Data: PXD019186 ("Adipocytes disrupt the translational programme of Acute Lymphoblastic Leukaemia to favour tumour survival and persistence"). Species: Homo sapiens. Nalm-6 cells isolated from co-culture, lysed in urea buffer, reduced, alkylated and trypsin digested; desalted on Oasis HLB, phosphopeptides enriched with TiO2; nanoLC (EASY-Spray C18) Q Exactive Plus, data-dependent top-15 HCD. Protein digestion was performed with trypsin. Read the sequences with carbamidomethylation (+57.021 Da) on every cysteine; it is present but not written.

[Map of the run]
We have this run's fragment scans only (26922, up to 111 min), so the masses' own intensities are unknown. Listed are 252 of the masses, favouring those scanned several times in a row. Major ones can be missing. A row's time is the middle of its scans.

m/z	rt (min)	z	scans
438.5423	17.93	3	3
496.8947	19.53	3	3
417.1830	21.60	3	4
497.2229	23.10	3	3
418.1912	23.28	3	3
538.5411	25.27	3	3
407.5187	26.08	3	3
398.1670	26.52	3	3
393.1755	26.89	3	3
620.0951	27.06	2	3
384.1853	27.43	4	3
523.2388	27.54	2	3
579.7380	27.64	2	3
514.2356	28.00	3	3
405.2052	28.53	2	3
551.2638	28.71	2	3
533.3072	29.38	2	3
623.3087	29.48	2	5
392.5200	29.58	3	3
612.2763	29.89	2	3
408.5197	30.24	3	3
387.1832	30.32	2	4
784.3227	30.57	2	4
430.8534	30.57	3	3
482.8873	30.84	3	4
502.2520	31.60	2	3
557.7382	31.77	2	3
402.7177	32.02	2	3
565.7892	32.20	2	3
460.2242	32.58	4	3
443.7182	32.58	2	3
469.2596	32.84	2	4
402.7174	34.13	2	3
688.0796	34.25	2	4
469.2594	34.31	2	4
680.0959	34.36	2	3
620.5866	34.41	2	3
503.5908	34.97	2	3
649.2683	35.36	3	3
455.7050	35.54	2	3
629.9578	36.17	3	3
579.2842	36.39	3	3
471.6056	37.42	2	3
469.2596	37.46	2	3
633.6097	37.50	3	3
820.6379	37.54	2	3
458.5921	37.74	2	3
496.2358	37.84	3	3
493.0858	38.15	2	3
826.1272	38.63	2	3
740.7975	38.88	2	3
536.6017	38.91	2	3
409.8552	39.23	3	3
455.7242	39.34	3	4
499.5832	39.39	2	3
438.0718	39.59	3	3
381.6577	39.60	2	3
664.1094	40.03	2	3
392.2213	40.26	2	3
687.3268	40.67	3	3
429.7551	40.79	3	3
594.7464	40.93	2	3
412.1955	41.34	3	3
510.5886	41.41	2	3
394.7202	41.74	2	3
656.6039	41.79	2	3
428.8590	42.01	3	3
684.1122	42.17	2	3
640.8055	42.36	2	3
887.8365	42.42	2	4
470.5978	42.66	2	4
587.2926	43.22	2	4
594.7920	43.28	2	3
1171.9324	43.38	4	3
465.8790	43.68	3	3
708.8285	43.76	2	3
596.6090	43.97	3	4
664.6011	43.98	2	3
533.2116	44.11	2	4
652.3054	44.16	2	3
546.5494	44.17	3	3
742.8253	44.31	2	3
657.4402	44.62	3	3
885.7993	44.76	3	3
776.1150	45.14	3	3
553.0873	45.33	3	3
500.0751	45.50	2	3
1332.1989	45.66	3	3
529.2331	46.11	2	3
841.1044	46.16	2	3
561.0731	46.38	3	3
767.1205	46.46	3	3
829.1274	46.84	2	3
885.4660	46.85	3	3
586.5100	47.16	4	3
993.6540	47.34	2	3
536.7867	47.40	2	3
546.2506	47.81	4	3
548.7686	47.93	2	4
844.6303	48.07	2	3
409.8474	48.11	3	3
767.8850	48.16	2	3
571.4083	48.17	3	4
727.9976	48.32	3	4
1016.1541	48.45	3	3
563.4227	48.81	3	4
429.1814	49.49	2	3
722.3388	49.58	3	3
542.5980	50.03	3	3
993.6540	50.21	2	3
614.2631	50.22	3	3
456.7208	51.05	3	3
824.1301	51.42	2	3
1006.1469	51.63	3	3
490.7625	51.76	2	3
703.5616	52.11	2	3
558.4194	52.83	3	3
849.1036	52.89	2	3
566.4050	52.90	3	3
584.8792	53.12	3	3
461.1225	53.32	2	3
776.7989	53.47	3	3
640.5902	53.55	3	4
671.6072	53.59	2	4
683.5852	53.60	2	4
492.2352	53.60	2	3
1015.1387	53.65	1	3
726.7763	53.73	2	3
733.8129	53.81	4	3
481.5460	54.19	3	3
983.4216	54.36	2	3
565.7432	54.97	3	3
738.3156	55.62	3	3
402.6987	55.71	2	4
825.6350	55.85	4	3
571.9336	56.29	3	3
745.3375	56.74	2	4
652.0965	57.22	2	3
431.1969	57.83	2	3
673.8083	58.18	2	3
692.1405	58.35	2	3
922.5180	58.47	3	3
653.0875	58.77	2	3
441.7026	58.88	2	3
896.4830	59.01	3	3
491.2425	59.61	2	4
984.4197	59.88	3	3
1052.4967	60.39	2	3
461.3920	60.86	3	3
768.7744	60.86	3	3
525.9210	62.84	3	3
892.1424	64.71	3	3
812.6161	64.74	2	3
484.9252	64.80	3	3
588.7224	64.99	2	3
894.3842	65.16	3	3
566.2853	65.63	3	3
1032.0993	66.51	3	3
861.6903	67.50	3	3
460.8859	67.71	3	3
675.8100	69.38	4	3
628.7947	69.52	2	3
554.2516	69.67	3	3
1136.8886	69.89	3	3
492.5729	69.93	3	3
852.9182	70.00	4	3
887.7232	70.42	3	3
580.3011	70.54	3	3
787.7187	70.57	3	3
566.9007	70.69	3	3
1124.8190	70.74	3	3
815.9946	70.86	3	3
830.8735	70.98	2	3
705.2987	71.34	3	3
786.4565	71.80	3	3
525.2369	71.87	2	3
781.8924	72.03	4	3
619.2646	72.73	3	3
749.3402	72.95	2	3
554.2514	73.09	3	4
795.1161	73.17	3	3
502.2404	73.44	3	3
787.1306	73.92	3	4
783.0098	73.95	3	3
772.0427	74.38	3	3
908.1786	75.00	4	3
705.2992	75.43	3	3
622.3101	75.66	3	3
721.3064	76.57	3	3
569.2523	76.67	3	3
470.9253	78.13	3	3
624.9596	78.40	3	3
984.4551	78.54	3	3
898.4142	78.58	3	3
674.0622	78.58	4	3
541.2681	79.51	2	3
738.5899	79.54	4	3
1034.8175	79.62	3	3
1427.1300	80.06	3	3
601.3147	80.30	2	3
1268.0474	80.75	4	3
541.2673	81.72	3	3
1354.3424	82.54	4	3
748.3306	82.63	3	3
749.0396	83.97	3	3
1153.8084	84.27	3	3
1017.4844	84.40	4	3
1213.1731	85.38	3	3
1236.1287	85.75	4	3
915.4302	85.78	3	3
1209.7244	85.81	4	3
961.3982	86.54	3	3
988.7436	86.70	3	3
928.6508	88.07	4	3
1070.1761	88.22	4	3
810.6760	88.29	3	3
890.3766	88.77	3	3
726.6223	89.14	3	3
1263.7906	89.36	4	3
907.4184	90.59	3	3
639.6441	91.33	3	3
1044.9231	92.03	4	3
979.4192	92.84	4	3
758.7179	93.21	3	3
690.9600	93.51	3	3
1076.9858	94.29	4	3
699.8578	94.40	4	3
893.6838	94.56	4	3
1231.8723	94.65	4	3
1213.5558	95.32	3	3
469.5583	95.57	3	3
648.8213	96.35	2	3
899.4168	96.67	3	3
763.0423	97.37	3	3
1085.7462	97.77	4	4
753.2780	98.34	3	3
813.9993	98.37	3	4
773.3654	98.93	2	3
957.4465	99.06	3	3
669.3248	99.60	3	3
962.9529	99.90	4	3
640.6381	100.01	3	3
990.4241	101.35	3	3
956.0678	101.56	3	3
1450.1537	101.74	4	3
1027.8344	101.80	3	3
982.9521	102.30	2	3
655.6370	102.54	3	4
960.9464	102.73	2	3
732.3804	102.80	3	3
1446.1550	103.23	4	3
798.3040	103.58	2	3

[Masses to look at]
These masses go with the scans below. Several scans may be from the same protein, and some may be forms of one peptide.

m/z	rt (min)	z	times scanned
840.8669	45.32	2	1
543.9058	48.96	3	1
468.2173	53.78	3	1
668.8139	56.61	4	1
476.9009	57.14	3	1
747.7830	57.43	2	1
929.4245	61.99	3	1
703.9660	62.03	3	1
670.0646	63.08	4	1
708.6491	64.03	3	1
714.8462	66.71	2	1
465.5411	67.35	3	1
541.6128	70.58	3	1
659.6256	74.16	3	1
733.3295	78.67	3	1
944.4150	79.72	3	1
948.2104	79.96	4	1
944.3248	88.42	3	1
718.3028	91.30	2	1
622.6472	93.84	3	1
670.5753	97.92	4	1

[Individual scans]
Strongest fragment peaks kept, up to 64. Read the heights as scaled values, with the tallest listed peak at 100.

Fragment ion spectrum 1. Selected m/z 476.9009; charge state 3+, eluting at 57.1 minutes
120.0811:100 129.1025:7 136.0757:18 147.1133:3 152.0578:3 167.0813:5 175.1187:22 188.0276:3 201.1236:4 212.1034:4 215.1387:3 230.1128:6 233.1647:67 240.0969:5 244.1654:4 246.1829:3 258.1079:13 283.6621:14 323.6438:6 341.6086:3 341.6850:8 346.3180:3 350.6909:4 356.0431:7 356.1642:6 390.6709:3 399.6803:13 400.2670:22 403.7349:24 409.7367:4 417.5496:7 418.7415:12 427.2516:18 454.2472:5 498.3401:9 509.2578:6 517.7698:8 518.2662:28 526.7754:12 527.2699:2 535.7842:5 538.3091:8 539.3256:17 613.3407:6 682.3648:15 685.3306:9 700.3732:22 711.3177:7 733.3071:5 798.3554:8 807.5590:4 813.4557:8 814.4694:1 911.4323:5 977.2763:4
Possible sequences:
  FIQELSGSS(+79.97)PKR (prob. 0.75)
  FIQELSGS(+79.97)SPKR (prob. 0.20)
Too few site-determining ions to place the modification firmly.
Source protein: Transcription factor AP-4 (TFAP4, Q01664)
Ion assignments, taking the likeliest candidate: {"imm F": 120.08, "y1": 175.12, "internal-LS": 201.12, "internal-QE-CO": 230.11, "a2": 233.16, "internal-QE-H2O": 240.10, "internal-QE": 258.11, "y7-H3PO4^2": 350.69, "y6^2": 356.16, "y7-H2O^2": 390.67, "y7^2": 399.68, "y3": 400.27, "b4": 518.27, "y10-H3PO4^2": 535.78, "b5-H2O": 613.34, "b6-H2O": 700.37, "y6": 711.32, "y7": 798.36, "y8-H3PO4": 813.46, "y8": 911.43}

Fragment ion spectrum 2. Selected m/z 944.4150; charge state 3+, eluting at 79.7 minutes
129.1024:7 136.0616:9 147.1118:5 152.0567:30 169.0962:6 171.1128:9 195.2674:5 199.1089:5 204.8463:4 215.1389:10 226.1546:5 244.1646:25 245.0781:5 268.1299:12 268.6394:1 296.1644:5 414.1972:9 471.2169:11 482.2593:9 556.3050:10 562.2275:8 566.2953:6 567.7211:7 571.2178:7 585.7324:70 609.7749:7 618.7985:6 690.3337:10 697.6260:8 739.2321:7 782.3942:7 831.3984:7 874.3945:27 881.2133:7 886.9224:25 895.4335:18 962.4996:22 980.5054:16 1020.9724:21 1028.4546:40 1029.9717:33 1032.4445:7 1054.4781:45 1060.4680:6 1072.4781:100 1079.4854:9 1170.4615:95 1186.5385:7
Possible sequences:
  TLS(+79.97)PTPASATAPTSQGIPTSDEEST(+79.97)PK (prob. 0.25)
  TLS(+79.97)PTPASATAPTSQGIPTS(+79.97)DEESTPK (prob. 0.20)
  TLS(+79.97)PTPASATAPTSQGIPTSDEES(+79.97)TPK (prob. 0.10)
  TLSPT(+79.97)PASATAPTSQGIPTSDEEST(+79.97)PK (prob. 0.10)
  something else (prob. 0.35)
Too few site-determining ions to place the modification firmly.
Source protein: Inner centromere protein (INCENP, Q9NQS7), if the peptide is right
Ion assignments, taking the likeliest candidate: {"y1-H2O": 129.10, "y1": 147.11, "internal-PA": 169.10, "internal-GI": 171.11, "internal-PT": 199.11, "b2": 215.14, "y2-H2O": 226.15, "y2": 244.16, "internal-DE": 245.08, "internal-PTSQ": 414.20, "internal-PTSQG": 471.22, "b5-H3PO4": 482.26, "b5-H2O": 562.23, "y10^2": 585.73, "y8-H3PO4": 874.39, "b11-H3PO4": 980.51, "b11-H2O": 1060.47, "y10-H3PO4": 1072.48, "y10": 1170.46}

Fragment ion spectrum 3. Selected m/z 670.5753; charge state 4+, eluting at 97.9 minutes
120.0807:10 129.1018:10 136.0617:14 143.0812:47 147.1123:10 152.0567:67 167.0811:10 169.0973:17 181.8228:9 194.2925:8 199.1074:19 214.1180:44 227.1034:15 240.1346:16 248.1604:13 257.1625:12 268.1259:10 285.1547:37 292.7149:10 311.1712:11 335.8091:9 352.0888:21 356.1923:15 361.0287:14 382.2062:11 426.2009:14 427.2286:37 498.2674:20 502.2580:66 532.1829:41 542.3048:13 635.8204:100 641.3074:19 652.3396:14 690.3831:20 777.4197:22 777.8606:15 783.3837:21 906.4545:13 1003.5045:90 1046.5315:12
Possible sequences:
  AAAAAAAATMALAAPSS(+79.97)PTPESPTMLTK (prob. 0.65)
  AAAAAAAATMALAAPSSPT(+79.97)PESPTMLTK (prob. 0.15)
  something else (prob. 0.20)
Too few site-determining ions to place the modification firmly.
Source protein: Inner centromere protein (INCENP, Q9NQS7), if the peptide is right
Ion assignments, taking the likeliest candidate: {"y1-H2O": 129.10, "b2": 143.08, "y1": 147.11, "internal-AP": 169.10, "internal-PT": 199.11, "b3": 214.12, "internal-PE": 227.10, "internal-AAP": 240.13, "y2": 248.16, "a4": 257.16, "b4": 285.15, "internal-PSS(+79.97)": 352.09, "b5": 356.19, "b6": 427.23, "b7": 498.27, "y9^2": 502.26, "y12-H3PO4^2": 635.82, "b9-H2O": 652.34, "y6": 690.38, "y7": 777.42, "b10-H2O": 783.38, "y8": 906.45, "y9": 1003.50}

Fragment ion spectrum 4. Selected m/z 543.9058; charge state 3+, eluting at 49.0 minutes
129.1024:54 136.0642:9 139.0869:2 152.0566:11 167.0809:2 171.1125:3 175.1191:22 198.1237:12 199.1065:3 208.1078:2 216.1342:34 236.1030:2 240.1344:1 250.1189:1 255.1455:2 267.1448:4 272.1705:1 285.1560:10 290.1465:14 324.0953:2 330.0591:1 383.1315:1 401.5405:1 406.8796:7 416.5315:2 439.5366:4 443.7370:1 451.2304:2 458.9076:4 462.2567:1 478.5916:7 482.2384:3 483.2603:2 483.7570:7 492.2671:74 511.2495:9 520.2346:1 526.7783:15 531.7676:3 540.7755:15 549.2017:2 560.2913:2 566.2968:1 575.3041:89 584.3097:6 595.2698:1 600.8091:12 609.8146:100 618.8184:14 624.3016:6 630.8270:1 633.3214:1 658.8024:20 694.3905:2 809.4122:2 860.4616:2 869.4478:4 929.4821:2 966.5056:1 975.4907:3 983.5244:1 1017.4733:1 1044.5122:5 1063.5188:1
Possible sequences:
  SKS(+79.97)PS(+79.97)PPRLTEDR (prob. 0.95)
Source protein: Apoptotic chromatin condensation inducer in the nucleus (ACIN1, Q9UKV3)
Ion assignments: {"y1": 175.12, "b2-H2O": 198.12, "b2-NH3": 199.11, "b2": 216.13, "b3-H3PO4": 285.16, "y2": 290.15, "b5^2": 324.10, "b3": 383.13, "y10^3": 416.53, "y7^2": 443.74, "y8-H2O^2": 483.26, "y8-NH3^2": 483.76, "y8^2": 492.27, "precursor-H3PO4^3": 511.25, "y4": 520.23, "y9-H3PO4^2": 526.78, "b5-H3PO4": 549.20, "y10-H3PO4^2": 575.30, "y10^2": 624.30, "y5": 633.32, "y11-H3PO4^2": 658.80, "internal-PPRLTE": 694.39, "y7-NH3": 869.45, "y8-NH3": 966.51, "y8": 983.52}

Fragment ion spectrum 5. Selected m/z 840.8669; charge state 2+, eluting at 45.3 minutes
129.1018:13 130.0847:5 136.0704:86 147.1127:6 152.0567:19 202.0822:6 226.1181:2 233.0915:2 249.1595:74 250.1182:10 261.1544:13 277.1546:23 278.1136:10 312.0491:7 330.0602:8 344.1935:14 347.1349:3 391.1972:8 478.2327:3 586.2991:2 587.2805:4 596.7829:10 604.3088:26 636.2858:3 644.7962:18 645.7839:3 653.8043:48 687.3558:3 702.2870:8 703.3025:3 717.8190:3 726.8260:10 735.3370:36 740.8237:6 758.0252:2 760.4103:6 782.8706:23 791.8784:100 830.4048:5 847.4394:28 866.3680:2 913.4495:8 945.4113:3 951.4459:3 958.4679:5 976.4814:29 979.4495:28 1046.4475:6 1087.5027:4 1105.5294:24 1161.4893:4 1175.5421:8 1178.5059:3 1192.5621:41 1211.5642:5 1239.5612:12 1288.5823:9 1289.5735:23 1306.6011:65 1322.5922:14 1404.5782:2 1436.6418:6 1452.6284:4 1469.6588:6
Possible sequences:
  LYNSEESRPYT(+79.97)NK (prob. 0.99)
Source protein: Cyclin-dependent kinase 12 (CDK12, Q9NYV4)
Ion assignments: {"y1-H2O": 129.10, "y1-NH3": 130.08, "y1": 147.11, "internal-NS": 202.08, "a2": 249.16, "internal-YN-CO": 250.12, "y2": 261.15, "b2": 277.15, "internal-YN": 278.11, "y3-H3PO4": 344.19, "b3": 391.20, "b4": 478.23, "y10-H3PO4^2": 596.78, "y5-H3PO4": 604.31, "y11-H3PO4^2": 653.80, "y5": 702.29, "y12-H3PO4^2": 735.34, "y6-H3PO4": 760.41, "precursor-H3PO4^2": 791.88, "y7-H3PO4": 847.44, "y7": 945.41, "a8": 951.45, "y8-H3PO4": 976.48, "b8": 979.45, "y9-H3PO4": 1105.53, "y10-H3PO4": 1192.56, "a10": 1211.56, "b10": 1239.56, "y11-H3PO4": 1306.60, "b11-H3PO4": 1322.59, "y11": 1404.58, "b12-H3PO4": 1436.64, "y12-H3PO4": 1469.66}

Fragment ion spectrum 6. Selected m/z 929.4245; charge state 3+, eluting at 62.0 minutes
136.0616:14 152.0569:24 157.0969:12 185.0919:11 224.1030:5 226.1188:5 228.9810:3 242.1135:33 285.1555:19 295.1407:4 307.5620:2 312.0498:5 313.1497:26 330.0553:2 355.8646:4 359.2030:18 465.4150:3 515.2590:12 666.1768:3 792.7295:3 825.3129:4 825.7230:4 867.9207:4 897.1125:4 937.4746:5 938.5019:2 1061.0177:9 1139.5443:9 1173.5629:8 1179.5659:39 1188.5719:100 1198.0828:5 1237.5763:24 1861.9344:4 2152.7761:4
Possible sequences:
  SPGAPSAGEAEARPSPSTTPLPDSS(+79.97)PSR (prob. 0.75)
  SPGAPSAGEAEARPSPSTTPLPDS(+79.97)SPSR (prob. 0.15)
Too few site-determining ions to place the modification firmly.
Source protein: Isoform 2 of NHS-like protein 1 (NHSL1, Q5SYE7-2) (or a close relative)
Ion assignments, taking the likeliest candidate: {"a2": 157.10, "b2": 185.09, "b3-H2O": 224.10, "internal-PGA": 226.12, "b3": 242.11, "a4": 285.16, "b4-H2O": 295.14, "b4": 313.15, "y3": 359.20, "y5-H3PO4": 515.26, "y7": 825.31, "y9-H3PO4": 937.47, "y21-H3PO4^2": 1061.02, "y24-H3PO4^2": 1188.57}

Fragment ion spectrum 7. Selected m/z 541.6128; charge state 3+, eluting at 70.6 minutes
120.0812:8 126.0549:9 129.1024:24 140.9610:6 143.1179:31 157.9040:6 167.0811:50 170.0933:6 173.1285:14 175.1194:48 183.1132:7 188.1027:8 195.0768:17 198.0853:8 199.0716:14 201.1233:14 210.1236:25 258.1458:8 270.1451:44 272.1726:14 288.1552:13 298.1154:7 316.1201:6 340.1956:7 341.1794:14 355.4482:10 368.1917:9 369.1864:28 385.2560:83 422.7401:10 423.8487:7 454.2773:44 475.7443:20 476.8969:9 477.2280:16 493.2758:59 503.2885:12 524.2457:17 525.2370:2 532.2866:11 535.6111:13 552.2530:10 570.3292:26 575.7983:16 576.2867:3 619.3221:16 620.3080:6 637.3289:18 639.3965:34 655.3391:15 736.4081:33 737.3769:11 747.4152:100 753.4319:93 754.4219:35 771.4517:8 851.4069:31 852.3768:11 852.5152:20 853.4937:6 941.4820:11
Possible sequences:
  QSGLSSLVNGKS(+79.97)PIR (prob. 0.99)
Source protein: E3 ubiquitin-protein ligase TRIM33 (TRIM33, Q9UPN9)
Ion assignments: {"internal-LS-CO": 173.13, "y1": 175.12, "internal-LS-H2O": 183.11, "a2": 188.10, "b2-H2O": 198.09, "b2-NH3": 199.07, "internal-LS": 201.12, "internal-SGL": 258.15, "internal-LSS-H2O": 270.15, "internal-LSS": 288.16, "b4-H2O": 368.19, "y6^2": 369.19, "y3": 385.26, "y4-H3PO4": 454.28, "y8^2": 475.74, "y9^2": 532.29, "precursor-H2O^3": 535.61, "y4": 552.25, "y11-H3PO4^2": 570.33, "y10^2": 575.80, "y11^2": 619.32, "y6-H3PO4": 639.40, "b7-H2O": 655.34, "y6": 737.38, "y7-H3PO4": 753.43, "b8-H2O": 754.42, "y7": 851.41, "y8-H3PO4": 852.52}

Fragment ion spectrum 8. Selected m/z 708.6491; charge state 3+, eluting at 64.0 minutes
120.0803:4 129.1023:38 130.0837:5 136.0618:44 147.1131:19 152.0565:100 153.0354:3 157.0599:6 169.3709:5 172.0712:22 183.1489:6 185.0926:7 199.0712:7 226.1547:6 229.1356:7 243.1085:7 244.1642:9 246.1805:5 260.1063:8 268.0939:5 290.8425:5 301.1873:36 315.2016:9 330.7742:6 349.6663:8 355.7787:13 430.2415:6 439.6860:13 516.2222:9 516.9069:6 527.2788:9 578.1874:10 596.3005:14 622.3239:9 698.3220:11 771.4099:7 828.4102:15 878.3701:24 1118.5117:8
Possible sequences:
  MQAGQISVQSSEPSS(+79.97)PEPGK (prob. 0.85)
  MQAGQISVQSSEPS(+79.97)SPEPGK (prob. 0.05)
Too few site-determining ions to place the modification firmly.
Source protein: Zinc finger E-box-binding homeobox 1 (ZEB1, P37275)
Ion assignments, taking the likeliest candidate: {"y1-H2O": 129.10, "y1-NH3": 130.08, "y1": 147.11, "b2": 260.11, "y3": 301.19, "y8^2": 439.69, "b5": 516.22, "y5": 527.28, "internal-PSS(+79.97)PE": 578.19, "y6-H3PO4": 596.30, "b7-H2O": 698.32, "y8": 878.37}

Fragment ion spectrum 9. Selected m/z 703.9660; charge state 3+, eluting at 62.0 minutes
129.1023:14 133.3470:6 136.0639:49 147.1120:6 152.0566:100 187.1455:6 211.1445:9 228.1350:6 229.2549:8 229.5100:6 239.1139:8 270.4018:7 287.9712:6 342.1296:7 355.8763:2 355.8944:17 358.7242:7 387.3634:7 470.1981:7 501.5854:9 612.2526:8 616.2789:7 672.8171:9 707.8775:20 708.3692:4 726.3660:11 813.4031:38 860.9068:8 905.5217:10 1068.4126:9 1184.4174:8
Possible sequences:
  KDNQESS(+79.97)DAELSSSEYIK (prob. 0.30)
  KDNQES(+79.97)SDAELSSSEYIK (prob. 0.25)
  something else (prob. 0.45)
Too few site-determining ions to place the modification firmly.
Source protein: Chromosome alignment-maintaining phosphoprotein 1 (CHAMP1, Q96JM3), if the peptide is right
Ion assignments, taking the likeliest candidate: {"y1-H2O": 129.10, "y1": 147.11, "y6-H2O": 708.37, "y6": 726.37, "y7": 813.40, "b10": 1184.42}

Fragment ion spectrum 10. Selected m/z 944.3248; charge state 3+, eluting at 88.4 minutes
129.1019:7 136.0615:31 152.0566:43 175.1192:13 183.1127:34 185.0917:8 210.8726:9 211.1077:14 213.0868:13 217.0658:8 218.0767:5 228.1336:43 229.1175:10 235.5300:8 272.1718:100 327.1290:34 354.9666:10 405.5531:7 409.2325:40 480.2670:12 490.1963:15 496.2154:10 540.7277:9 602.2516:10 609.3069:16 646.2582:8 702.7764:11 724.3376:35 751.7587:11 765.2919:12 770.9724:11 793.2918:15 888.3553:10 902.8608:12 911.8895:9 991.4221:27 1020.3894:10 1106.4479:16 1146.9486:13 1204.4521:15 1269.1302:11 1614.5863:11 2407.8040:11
Possible sequences:
  INPDNYGMDLNS(+79.97)DDS(+79.97)T(+79.97)DDEAHPR (prob. 0.35)
  INPDNY(+79.97)GMDLNS(+79.97)DDS(+79.97)TDDEAHPR (prob. 0.20)
  INPDNY(+79.97)GMDLNSDDS(+79.97)T(+79.97)DDEAHPR (prob. 0.15)
  INPDNY(+79.97)GMDLNS(+79.97)DDST(+79.97)DDEAHPR (prob. 0.10)
  something else (prob. 0.20)
Too few site-determining ions to place the modification firmly.
Source protein: Inner centromere protein (INCENP, Q9NQS7)
Ion assignments, taking the likeliest candidate: {"y1": 175.12, "b2-NH3": 211.11, "b2": 228.13, "y2": 272.17, "internal-NPD": 327.13, "y3": 409.23, "y4": 480.27, "internal-PDNY": 490.20, "y5": 609.31, "y6": 724.34, "b8-NH3": 888.36}

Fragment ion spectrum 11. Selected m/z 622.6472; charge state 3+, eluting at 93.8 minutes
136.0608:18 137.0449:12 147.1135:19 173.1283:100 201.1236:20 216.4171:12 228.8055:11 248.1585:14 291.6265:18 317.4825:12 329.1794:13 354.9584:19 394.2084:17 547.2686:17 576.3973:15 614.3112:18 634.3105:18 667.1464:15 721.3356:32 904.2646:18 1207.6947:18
Possible sequences:
  TVQLVGGLS(+79.97)PLSSPSDTK (prob. 0.90)
Source protein: Apoptotic chromatin condensation inducer in the nucleus (ACIN1, Q9UKV3)
Ion assignments: {"y1": 147.11, "a2": 173.13, "b2": 201.12, "y2": 248.16, "b3": 329.18, "y5": 547.27, "y13-H3PO4^2": 614.31, "y6": 634.31, "y7": 721.34}

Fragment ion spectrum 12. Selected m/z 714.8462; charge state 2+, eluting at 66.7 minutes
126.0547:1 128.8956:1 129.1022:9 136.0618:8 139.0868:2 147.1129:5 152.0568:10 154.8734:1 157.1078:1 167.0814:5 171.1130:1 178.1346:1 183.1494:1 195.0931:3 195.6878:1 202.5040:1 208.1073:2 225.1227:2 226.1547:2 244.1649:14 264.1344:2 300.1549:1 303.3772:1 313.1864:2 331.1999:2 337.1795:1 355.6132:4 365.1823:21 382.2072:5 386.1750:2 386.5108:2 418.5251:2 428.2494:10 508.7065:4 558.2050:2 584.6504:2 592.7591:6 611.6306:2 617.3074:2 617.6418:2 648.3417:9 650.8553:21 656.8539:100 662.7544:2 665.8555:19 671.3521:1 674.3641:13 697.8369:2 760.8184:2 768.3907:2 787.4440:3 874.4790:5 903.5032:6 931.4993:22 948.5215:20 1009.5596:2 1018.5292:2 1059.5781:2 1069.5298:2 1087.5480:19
Possible sequences:
  RFIQELSGSS(+79.97)PK (prob. 0.95)
Source protein: Transcription factor AP-4 (TFAP4, Q01664)
Ion assignments: {"y1-H2O": 129.10, "y1": 147.11, "y2-H2O": 226.15, "y2": 244.16, "y3-H3PO4": 313.19, "precursor-H3PO4^2": 665.86, "b5": 674.36, "b6": 787.44, "b7": 874.48, "a8": 903.50, "b8": 931.50, "b9": 1018.53, "b10-H3PO4": 1087.55}

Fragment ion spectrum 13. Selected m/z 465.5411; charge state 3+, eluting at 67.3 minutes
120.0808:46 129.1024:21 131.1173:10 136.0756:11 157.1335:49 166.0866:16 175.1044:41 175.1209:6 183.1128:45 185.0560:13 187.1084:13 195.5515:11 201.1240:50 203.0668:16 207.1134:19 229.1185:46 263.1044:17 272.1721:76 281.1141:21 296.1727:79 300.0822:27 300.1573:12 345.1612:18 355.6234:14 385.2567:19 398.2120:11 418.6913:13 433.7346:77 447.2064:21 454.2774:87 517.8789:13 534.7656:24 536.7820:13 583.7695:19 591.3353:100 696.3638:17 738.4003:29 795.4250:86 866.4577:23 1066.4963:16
Possible sequences:
  LDSDAGFHS(+79.97)LPR (prob. 0.99)
Source protein: Isoform 2 of NHS-like protein 1 (NHSL1, Q5SYE7-2) (or a close relative)
Ion assignments: {"imm F": 120.08, "y1": 175.12, "internal-DS-H2O": 185.06, "a2": 201.12, "internal-DS": 203.07, "b2": 229.12, "y2": 272.17, "y5-H3PO4^2": 296.17, "y5^2": 345.16, "y3": 385.26, "y6^2": 418.69, "y8-H3PO4^2": 433.73, "y7^2": 447.21, "y4-H3PO4": 454.28, "y10-H3PO4^2": 534.77, "y5-H3PO4": 591.34, "y6-H3PO4": 738.40, "y7-H3PO4": 795.43, "y8-H3PO4": 866.46}

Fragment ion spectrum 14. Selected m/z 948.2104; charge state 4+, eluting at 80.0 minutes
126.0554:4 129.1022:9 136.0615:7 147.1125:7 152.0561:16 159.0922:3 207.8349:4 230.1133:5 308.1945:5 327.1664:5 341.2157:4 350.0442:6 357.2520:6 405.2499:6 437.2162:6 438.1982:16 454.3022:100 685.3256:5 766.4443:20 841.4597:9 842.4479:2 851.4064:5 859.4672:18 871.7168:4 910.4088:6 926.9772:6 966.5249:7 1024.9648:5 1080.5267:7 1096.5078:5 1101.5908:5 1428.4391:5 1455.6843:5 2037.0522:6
Possible sequences:
  QPTQPPPLPAAEAEKPESSVSSATGDGNLS(+79.97)PSQPPLK (prob. 0.40)
  something else (prob. 0.60)
Source protein: Zinc finger E-box-binding homeobox 1 (ZEB1, P37275), if the peptide is right
Ion assignments: {"y1-H2O": 129.10, "y1": 147.11, "internal-TQ": 230.11, "internal-PPL": 308.19, "b3": 327.17, "y3": 357.25, "internal-PPPL": 405.25, "b4-H2O": 437.22, "b4-NH3": 438.20, "y4": 454.30, "y7": 766.44, "b8-H2O": 841.46, "b8-NH3": 842.45, "b8": 859.47}

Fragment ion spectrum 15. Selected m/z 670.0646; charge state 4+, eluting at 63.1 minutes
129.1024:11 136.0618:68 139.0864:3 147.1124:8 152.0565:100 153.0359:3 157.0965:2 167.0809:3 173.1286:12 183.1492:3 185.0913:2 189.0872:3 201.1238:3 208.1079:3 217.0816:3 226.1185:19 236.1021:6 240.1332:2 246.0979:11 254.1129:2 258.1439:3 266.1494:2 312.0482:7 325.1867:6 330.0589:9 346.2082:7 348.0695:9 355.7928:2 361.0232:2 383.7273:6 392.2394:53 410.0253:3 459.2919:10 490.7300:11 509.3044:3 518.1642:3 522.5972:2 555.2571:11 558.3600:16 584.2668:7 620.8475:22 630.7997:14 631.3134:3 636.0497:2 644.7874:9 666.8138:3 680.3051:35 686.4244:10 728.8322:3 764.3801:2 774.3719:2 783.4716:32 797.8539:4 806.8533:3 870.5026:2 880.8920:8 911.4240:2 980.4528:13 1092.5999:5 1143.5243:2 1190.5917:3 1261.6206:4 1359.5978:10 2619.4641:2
Possible sequences:
  TDSQSVRHS(+79.97)PIAPSS(+79.97)PSPQVLAQK (prob. 0.75)
  TDSQSVRHS(+79.97)PIAPS(+79.97)SPSPQVLAQK (prob. 0.20)
Too few site-determining ions to place the modification firmly.
Source protein: Inner centromere protein (INCENP, Q9NQS7)
Ion assignments, taking the likeliest candidate: {"y1-H2O": 129.10, "y1": 147.11, "a2": 189.09, "b2": 217.08, "y2-NH3": 258.14, "internal-PQV": 325.19, "y3": 346.21, "y7-NH3^2": 383.73, "y7^2": 392.24, "y4": 459.29, "b9-H3PO4^2": 490.73, "internal-PQVLA": 509.30, "y5": 558.36, "b12-H3PO4^2": 631.31, "b11^2": 644.79, "b12^2": 680.31, "y6": 686.42, "b13^2": 728.83, "b7": 774.37, "y7": 783.47, "b15-H3PO4^2": 806.85, "y8": 870.50, "b8": 911.42, "b9-H3PO4": 980.45, "b11-H3PO4": 1190.59, "b12-H3PO4": 1261.62, "b12": 1359.60}

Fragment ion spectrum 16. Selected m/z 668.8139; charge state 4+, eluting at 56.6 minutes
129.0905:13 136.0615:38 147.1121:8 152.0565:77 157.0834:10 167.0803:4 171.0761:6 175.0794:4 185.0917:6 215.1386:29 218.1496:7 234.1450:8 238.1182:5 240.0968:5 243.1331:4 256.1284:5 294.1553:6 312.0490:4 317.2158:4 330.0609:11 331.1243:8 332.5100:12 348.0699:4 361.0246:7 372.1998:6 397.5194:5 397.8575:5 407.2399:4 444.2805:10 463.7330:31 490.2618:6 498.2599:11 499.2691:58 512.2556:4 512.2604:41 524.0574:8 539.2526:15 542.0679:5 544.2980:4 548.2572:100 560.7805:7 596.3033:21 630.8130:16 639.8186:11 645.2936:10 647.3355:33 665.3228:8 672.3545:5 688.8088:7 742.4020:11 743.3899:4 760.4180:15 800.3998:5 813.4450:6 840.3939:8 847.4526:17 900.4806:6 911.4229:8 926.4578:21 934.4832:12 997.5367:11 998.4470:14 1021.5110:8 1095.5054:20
Possible sequences:
  GVHIHQAGGS(+79.97)PPASSTSSSSLTNDVAK (prob. 0.99)
Source protein: Regulatory-associated protein of mTOR (RPTOR, Q8N122)
Ion assignments: {"y1": 147.11, "y2": 218.15, "internal-PAS-H2O": 238.12, "internal-PAS": 256.13, "b3": 294.16, "y3": 317.22, "internal-TND": 331.12, "b7^2": 372.20, "b4": 407.24, "b10-H3PO4^2": 463.73, "b11-H3PO4^2": 512.26, "b5": 544.30, "b12-H3PO4^2": 560.78, "b13-H3PO4^2": 596.30, "b14-H3PO4^2": 639.82, "b13^2": 645.29, "y6": 647.34, "b6": 672.35, "b14^2": 688.81, "y7-H2O": 742.40, "b7": 743.39, "y7": 760.42, "y8": 847.45, "b10-H3PO4": 926.46, "y9": 934.48, "y10": 1021.51}

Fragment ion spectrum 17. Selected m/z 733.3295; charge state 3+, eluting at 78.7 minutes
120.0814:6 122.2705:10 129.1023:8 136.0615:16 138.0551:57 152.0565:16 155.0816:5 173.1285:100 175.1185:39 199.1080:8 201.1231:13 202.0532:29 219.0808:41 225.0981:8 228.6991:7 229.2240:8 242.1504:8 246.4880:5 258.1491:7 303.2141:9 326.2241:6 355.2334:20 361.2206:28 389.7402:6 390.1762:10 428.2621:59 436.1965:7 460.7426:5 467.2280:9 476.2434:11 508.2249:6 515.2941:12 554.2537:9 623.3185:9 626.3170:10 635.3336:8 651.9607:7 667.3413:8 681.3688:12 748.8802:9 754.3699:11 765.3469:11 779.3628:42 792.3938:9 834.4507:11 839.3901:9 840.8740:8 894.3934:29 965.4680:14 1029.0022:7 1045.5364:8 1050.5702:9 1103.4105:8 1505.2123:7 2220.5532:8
Possible sequences:
  SLSEIHSPNIQDSS(+79.97)FDSVR (prob. 0.50)
  SLSEIHSPNIQDS(+79.97)SFDSVR (prob. 0.45)
Too few site-determining ions to place the modification firmly.
Source protein: Shugoshin 2 (SGO2, Q562F6)
Ion assignments, taking the likeliest candidate: {"imm F": 120.08, "a2": 173.13, "y1": 175.12, "b2": 201.12, "y3": 361.22, "internal-HSPN": 436.20, "internal-SEIH": 467.23, "y4": 476.24, "y5": 623.32, "b6": 667.34, "b7": 754.37, "y7-H3PO4": 779.36, "y8-H3PO4": 894.39, "b9": 965.47, "y9-NH3": 1103.41}

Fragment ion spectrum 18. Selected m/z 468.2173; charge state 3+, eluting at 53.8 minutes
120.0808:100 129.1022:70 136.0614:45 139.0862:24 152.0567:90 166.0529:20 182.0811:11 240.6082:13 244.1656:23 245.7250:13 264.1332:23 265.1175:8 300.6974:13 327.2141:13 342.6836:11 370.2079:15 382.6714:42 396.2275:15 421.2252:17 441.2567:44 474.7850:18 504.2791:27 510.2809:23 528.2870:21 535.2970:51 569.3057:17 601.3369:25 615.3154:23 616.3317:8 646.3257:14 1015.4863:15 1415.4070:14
Possible sequences:
  RGLNSSFETS(+79.97)PK (prob. 0.75)
  RGLNSSFET(+79.97)SPK (prob. 0.15)
Too few site-determining ions to place the modification firmly.
Source protein: Serine/threonine-protein kinase VRK3 (VRK3, Q8IV63)
Ion assignments, taking the likeliest candidate: {"imm F": 120.08, "y1-H2O": 129.10, "y2": 244.17, "b3": 327.21, "b4": 441.26, "b5-H2O": 510.28, "b5": 528.29, "b6": 615.32}

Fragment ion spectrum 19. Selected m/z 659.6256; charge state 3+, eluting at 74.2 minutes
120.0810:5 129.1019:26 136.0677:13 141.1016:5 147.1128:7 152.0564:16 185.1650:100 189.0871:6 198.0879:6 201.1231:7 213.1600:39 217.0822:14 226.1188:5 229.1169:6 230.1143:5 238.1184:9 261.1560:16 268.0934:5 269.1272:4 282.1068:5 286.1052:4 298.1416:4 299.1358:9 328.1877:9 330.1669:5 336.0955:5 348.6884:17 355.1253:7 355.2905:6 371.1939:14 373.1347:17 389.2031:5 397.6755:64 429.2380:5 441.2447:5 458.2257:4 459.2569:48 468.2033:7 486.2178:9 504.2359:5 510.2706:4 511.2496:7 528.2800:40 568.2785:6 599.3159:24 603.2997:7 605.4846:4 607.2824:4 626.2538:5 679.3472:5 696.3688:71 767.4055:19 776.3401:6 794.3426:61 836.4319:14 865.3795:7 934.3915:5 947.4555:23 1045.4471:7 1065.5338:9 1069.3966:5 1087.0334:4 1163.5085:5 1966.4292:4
Possible sequences:
  VLDTSSLT(+79.97)QSAPAS(+79.97)PTNK (prob. 0.55)
  VLDTSSLTQS(+79.97)APAS(+79.97)PTNK (prob. 0.40)
Too few site-determining ions to place the modification firmly.
Source protein: Regulatory-associated protein of mTOR (RPTOR, Q8N122)
Ion assignments, taking the likeliest candidate: {"y1-H2O": 129.10, "y1": 147.11, "a2": 185.17, "internal-TS": 189.09, "internal-SL": 201.12, "b2": 213.16, "internal-DT": 217.08, "internal-LD": 229.12, "y2": 261.16, "b3": 328.19, "internal-LDT": 330.17, "internal-PAS(+79.97)": 336.10, "y7-H3PO4^2": 348.69, "internal-TSSL": 389.20, "y7^2": 397.68, "b4": 429.24, "y4-H2O": 441.24, "y4": 459.26, "y9-NH3^2": 468.20, "y5-H3PO4": 528.28, "y6-H3PO4": 599.32, "b6": 603.30, "y5": 626.25, "y7-H3PO4": 696.37, "y8-H3PO4": 767.41, "y7-H2O": 776.34, "y7": 794.34, "y8": 865.38, "y9-H2O": 934.39, "y11-H3PO4": 1163.51}

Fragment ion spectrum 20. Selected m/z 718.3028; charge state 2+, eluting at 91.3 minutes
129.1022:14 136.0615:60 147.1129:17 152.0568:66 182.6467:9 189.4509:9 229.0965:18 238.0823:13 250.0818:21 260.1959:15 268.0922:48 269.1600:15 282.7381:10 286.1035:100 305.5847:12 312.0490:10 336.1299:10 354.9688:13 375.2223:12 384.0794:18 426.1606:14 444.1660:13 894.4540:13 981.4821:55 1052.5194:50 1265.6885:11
Possible sequences:
  S(+79.97)SEASSGDFLDLK (prob. 0.60)
  SS(+79.97)EASSGDFLDLK (prob. 0.40)
Too few site-determining ions to place the modification firmly.
Source protein: Jupiter microtubule associated homolog 1 (JPT1, Q9UK76)
Ion assignments, taking the likeliest candidate: {"y1-H2O": 129.10, "y1": 147.11, "y2": 260.20, "b3-H3PO4": 286.10, "y3": 375.22, "b3": 384.08, "b5-H3PO4": 444.17, "y8": 894.45, "y9": 981.48, "y10": 1052.52}

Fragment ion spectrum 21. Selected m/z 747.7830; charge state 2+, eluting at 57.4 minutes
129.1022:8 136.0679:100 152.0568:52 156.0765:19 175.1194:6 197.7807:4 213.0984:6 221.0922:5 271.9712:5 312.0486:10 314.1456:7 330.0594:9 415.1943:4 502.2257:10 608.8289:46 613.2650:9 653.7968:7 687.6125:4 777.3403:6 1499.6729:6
Possible sequences:
  YGDGGS(+79.97)TFQSTTGH (prob. 0.75)
  YGDGGST(+79.97)FQSTTGH (prob. 0.25)
Too few site-determining ions to place the modification firmly.
Source protein: Heterogeneous nuclear ribonucleoprotein H (HNRNPH1, P31943)
Ion assignments, taking the likeliest candidate: {"y1": 156.08, "y2": 213.10, "b2": 221.09, "y3": 314.15, "y4": 415.19, "y5": 502.23}

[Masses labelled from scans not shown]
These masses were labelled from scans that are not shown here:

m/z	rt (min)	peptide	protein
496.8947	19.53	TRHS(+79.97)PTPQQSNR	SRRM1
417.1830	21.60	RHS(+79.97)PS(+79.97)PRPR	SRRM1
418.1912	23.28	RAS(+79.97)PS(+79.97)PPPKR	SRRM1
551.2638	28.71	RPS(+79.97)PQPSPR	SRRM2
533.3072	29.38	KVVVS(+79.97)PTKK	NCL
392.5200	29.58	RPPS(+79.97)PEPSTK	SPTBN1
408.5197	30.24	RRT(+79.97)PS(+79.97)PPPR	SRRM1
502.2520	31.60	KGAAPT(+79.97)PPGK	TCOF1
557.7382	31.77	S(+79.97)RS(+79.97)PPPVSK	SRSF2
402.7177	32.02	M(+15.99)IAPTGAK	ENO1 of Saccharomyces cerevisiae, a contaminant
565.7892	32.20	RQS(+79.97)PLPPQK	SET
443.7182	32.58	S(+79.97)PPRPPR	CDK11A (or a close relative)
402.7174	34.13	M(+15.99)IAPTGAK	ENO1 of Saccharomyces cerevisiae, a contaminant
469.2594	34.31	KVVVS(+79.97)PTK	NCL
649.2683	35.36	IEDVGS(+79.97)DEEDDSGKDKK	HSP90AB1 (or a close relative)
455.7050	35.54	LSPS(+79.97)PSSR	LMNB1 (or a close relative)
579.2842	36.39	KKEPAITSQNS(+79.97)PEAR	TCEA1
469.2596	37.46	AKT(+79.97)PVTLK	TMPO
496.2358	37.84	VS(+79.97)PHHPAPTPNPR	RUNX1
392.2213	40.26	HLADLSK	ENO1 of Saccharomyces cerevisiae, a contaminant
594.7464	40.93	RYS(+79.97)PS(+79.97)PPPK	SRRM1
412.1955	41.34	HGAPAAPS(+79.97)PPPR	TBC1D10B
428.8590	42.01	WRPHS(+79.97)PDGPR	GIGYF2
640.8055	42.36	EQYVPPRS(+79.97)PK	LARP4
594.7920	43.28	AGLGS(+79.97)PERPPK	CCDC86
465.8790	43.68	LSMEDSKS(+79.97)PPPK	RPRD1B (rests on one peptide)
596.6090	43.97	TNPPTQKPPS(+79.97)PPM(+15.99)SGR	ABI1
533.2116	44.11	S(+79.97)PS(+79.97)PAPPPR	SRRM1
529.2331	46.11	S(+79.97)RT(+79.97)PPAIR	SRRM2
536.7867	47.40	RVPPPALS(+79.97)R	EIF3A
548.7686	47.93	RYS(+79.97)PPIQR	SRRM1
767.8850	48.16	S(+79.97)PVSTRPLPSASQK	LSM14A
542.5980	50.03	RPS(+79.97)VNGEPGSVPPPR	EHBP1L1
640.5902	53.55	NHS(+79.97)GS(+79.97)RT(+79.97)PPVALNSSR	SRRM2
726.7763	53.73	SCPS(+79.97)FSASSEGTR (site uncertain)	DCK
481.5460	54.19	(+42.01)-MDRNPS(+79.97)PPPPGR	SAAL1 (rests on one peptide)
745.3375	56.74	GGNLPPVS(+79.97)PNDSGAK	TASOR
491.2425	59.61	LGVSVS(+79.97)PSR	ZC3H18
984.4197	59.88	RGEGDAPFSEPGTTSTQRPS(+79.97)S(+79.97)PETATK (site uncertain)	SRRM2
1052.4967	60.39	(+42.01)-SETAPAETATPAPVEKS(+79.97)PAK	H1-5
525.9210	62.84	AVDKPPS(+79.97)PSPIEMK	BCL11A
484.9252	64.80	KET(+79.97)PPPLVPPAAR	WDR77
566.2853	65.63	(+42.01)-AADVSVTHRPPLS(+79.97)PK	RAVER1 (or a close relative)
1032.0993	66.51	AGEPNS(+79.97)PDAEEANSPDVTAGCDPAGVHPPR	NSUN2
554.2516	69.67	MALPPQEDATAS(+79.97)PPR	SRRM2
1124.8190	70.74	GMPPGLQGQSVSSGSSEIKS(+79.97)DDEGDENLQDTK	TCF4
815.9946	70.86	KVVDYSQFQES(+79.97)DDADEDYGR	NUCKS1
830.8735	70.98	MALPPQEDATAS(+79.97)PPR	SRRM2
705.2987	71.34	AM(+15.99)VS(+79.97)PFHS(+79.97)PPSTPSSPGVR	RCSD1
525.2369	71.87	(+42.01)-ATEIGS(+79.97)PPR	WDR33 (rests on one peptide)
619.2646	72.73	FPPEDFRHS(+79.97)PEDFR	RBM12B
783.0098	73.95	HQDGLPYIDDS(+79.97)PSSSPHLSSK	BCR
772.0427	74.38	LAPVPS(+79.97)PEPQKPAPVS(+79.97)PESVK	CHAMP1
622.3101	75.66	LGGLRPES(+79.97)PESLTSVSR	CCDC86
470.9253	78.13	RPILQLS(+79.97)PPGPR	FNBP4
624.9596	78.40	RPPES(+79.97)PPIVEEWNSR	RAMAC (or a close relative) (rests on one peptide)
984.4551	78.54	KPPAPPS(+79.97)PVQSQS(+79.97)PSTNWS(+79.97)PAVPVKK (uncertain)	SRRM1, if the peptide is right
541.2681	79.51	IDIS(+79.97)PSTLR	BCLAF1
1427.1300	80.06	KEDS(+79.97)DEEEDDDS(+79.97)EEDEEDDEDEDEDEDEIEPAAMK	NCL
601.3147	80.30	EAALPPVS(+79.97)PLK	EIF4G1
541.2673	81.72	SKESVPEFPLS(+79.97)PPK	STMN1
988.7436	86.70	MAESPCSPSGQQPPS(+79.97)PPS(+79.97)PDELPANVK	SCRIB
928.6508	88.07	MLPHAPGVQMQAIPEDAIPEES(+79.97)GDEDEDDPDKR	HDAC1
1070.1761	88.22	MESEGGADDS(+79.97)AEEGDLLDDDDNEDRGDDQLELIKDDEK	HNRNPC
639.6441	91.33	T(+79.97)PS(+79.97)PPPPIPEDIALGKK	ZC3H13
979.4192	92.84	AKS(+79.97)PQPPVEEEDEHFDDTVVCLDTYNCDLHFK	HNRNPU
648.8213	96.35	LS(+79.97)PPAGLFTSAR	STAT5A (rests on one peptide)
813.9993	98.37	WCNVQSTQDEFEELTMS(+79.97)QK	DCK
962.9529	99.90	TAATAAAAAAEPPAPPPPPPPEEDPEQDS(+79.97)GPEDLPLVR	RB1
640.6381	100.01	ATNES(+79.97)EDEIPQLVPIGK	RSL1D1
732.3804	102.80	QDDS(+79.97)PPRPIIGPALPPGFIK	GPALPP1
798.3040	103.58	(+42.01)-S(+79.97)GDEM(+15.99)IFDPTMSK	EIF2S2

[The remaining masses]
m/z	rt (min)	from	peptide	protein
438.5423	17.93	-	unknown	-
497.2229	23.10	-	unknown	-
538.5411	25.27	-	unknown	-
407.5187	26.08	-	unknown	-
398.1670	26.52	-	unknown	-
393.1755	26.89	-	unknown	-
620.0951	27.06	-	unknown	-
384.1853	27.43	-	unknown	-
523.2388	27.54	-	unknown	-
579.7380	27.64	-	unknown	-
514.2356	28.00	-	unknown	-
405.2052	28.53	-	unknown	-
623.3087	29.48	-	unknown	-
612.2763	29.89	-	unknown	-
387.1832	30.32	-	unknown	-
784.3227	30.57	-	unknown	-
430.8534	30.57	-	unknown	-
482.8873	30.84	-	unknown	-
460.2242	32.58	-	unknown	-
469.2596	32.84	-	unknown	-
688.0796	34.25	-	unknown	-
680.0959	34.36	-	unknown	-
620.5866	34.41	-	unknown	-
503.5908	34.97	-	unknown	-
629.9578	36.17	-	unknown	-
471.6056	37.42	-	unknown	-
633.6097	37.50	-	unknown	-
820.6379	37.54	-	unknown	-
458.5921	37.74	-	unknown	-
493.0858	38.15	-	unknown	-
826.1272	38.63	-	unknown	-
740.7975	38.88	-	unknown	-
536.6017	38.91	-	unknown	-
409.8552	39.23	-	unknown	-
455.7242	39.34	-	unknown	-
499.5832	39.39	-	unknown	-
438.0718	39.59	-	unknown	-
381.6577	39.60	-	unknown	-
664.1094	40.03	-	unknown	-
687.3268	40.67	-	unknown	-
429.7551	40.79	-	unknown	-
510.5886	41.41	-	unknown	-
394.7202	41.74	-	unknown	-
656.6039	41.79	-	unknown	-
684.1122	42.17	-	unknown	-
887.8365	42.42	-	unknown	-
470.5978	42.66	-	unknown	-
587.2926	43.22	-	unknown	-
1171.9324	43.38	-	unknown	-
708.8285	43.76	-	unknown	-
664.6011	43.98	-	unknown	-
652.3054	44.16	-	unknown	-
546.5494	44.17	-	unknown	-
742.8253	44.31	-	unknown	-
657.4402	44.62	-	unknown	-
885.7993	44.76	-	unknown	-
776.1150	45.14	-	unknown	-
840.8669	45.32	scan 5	LYNSEESRPYT(+79.97)NK	CDK12
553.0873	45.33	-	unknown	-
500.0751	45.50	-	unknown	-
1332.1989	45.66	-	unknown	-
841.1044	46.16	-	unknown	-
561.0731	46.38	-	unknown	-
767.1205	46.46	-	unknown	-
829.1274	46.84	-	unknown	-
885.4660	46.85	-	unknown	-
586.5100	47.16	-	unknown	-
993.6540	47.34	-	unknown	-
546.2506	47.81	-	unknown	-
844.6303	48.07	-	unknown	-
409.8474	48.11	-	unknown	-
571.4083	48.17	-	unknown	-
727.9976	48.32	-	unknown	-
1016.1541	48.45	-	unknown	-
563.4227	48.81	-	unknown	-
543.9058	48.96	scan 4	SKS(+79.97)PS(+79.97)PPRLTEDR	ACIN1
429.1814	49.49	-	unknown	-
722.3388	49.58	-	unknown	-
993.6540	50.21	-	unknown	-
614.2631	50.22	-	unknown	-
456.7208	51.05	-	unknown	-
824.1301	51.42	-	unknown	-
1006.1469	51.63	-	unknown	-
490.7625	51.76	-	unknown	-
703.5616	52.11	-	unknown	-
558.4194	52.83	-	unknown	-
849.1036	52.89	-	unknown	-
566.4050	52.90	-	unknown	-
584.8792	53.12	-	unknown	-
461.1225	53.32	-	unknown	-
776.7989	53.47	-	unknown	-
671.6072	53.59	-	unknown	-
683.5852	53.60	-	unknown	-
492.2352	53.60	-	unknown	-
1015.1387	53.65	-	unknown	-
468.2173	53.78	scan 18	RGLNSSFETS(+79.97)PK (site uncertain)	VRK3
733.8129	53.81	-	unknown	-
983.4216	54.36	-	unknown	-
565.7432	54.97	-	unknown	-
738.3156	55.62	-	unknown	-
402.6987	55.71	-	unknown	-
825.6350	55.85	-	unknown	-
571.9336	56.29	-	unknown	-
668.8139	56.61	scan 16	GVHIHQAGGS(+79.97)PPASSTSSSSLTNDVAK	RPTOR
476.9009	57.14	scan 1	FIQELSGSS(+79.97)PKR (site uncertain)	TFAP4
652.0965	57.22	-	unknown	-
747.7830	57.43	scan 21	YGDGGS(+79.97)TFQSTTGH (site uncertain)	HNRNPH1
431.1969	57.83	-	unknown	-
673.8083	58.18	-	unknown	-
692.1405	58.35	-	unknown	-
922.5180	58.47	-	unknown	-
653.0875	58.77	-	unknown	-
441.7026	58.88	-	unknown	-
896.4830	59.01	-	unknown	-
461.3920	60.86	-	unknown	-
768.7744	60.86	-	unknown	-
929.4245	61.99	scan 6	SPGAPSAGEAEARPSPSTTPLPDSS(+79.97)PSR (site uncertain)	NHSL1 (or a close relative)
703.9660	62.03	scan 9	KDNQESS(+79.97)DAELSSSEYIK (only a guess)	CHAMP1, if the peptide is right
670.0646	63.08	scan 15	TDSQSVRHS(+79.97)PIAPSS(+79.97)PSPQVLAQK (site uncertain)	INCENP
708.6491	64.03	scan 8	MQAGQISVQSSEPSS(+79.97)PEPGK (site uncertain)	ZEB1
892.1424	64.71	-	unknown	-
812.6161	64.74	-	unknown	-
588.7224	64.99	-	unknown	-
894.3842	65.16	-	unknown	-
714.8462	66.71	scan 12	RFIQELSGSS(+79.97)PK	TFAP4
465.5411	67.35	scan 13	LDSDAGFHS(+79.97)LPR	NHSL1 (or a close relative)
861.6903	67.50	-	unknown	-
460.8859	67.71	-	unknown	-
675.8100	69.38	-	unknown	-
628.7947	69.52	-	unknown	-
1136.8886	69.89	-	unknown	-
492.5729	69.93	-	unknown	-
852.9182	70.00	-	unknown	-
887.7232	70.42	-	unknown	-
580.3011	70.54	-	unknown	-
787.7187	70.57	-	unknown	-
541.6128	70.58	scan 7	QSGLSSLVNGKS(+79.97)PIR	TRIM33
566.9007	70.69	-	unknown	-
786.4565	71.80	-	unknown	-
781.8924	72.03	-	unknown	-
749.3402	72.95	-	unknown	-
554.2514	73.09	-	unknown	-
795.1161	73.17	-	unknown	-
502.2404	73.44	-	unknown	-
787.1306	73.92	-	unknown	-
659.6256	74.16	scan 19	VLDTSSLT(+79.97)QSAPAS(+79.97)PTNK (site uncertain)	RPTOR
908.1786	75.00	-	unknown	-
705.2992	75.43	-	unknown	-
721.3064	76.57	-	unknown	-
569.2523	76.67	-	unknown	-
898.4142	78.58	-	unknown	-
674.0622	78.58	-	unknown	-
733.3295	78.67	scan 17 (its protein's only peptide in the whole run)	SLSEIHSPNIQDSS(+79.97)FDSVR (site uncertain)	SGO2 (rests on one peptide)
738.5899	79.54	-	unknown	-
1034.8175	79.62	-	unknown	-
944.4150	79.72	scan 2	TLS(+79.97)PTPASATAPTSQGIPTSDEEST(+79.97)PK (only a guess)	INCENP, if the peptide is right
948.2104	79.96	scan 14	QPTQPPPLPAAEAEKPESSVSSATGDGNLS(+79.97)PSQPPLK (only a guess)	ZEB1, if the peptide is right
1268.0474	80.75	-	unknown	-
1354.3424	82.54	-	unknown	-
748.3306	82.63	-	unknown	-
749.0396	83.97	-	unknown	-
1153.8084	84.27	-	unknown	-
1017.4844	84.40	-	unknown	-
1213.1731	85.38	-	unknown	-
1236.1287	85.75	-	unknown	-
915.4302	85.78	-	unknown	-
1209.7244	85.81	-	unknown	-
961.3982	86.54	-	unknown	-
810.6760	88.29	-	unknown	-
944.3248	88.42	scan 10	INPDNYGMDLNS(+79.97)DDS(+79.97)T(+79.97)DDEAHPR (site uncertain)	INCENP
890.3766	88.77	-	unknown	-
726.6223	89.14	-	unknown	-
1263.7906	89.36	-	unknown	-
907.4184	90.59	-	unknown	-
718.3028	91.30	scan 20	S(+79.97)SEASSGDFLDLK (site uncertain)	JPT1
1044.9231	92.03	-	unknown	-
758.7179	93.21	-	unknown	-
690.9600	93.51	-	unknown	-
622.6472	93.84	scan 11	TVQLVGGLS(+79.97)PLSSPSDTK	ACIN1
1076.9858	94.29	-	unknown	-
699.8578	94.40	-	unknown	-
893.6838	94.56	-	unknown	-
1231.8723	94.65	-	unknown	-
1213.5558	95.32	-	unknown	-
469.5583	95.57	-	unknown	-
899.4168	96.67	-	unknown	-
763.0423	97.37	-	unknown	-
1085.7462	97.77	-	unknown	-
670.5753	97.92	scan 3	AAAAAAAATMALAAPSS(+79.97)PTPESPTMLTK (uncertain)	INCENP, if the peptide is right
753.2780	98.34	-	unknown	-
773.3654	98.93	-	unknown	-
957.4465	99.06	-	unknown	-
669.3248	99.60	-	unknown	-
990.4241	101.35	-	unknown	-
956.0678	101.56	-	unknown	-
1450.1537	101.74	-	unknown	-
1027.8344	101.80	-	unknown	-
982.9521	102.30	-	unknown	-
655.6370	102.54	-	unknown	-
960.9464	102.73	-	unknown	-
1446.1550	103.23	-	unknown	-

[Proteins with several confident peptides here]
- Scans 1 and 12: 2 peptides of Transcription factor AP-4 (TFAP4, Q01664). These scans cover residues 115-127 of its 338 residues.
- Scans 4 and 11: 2 peptides of Apoptotic chromatin condensation inducer in the nucleus (ACIN1, Q9UKV3). These scans cover residues 384-396 and 470-487 of its 1341 residues.
- Scans 6 and 13: 2 peptides of Isoform 2 of NHS-like protein 1 (NHSL1, Q5SYE7-2). These scans cover residues 316-327 and 1163-1190 of its 1606 residues. Each could also come from a close relative.
- Scans 10 and 15: 2 peptides of Inner centromere protein (INCENP, Q9NQS7). These scans cover residues 298-321 and 817-839 of its 918 residues. Scans 2 and 3 may belong here too.
- Scans 16 and 19: 2 peptides of Regulatory-associated protein of mTOR (RPTOR, Q8N122). These scans cover residues 850-894 of its 1335 residues.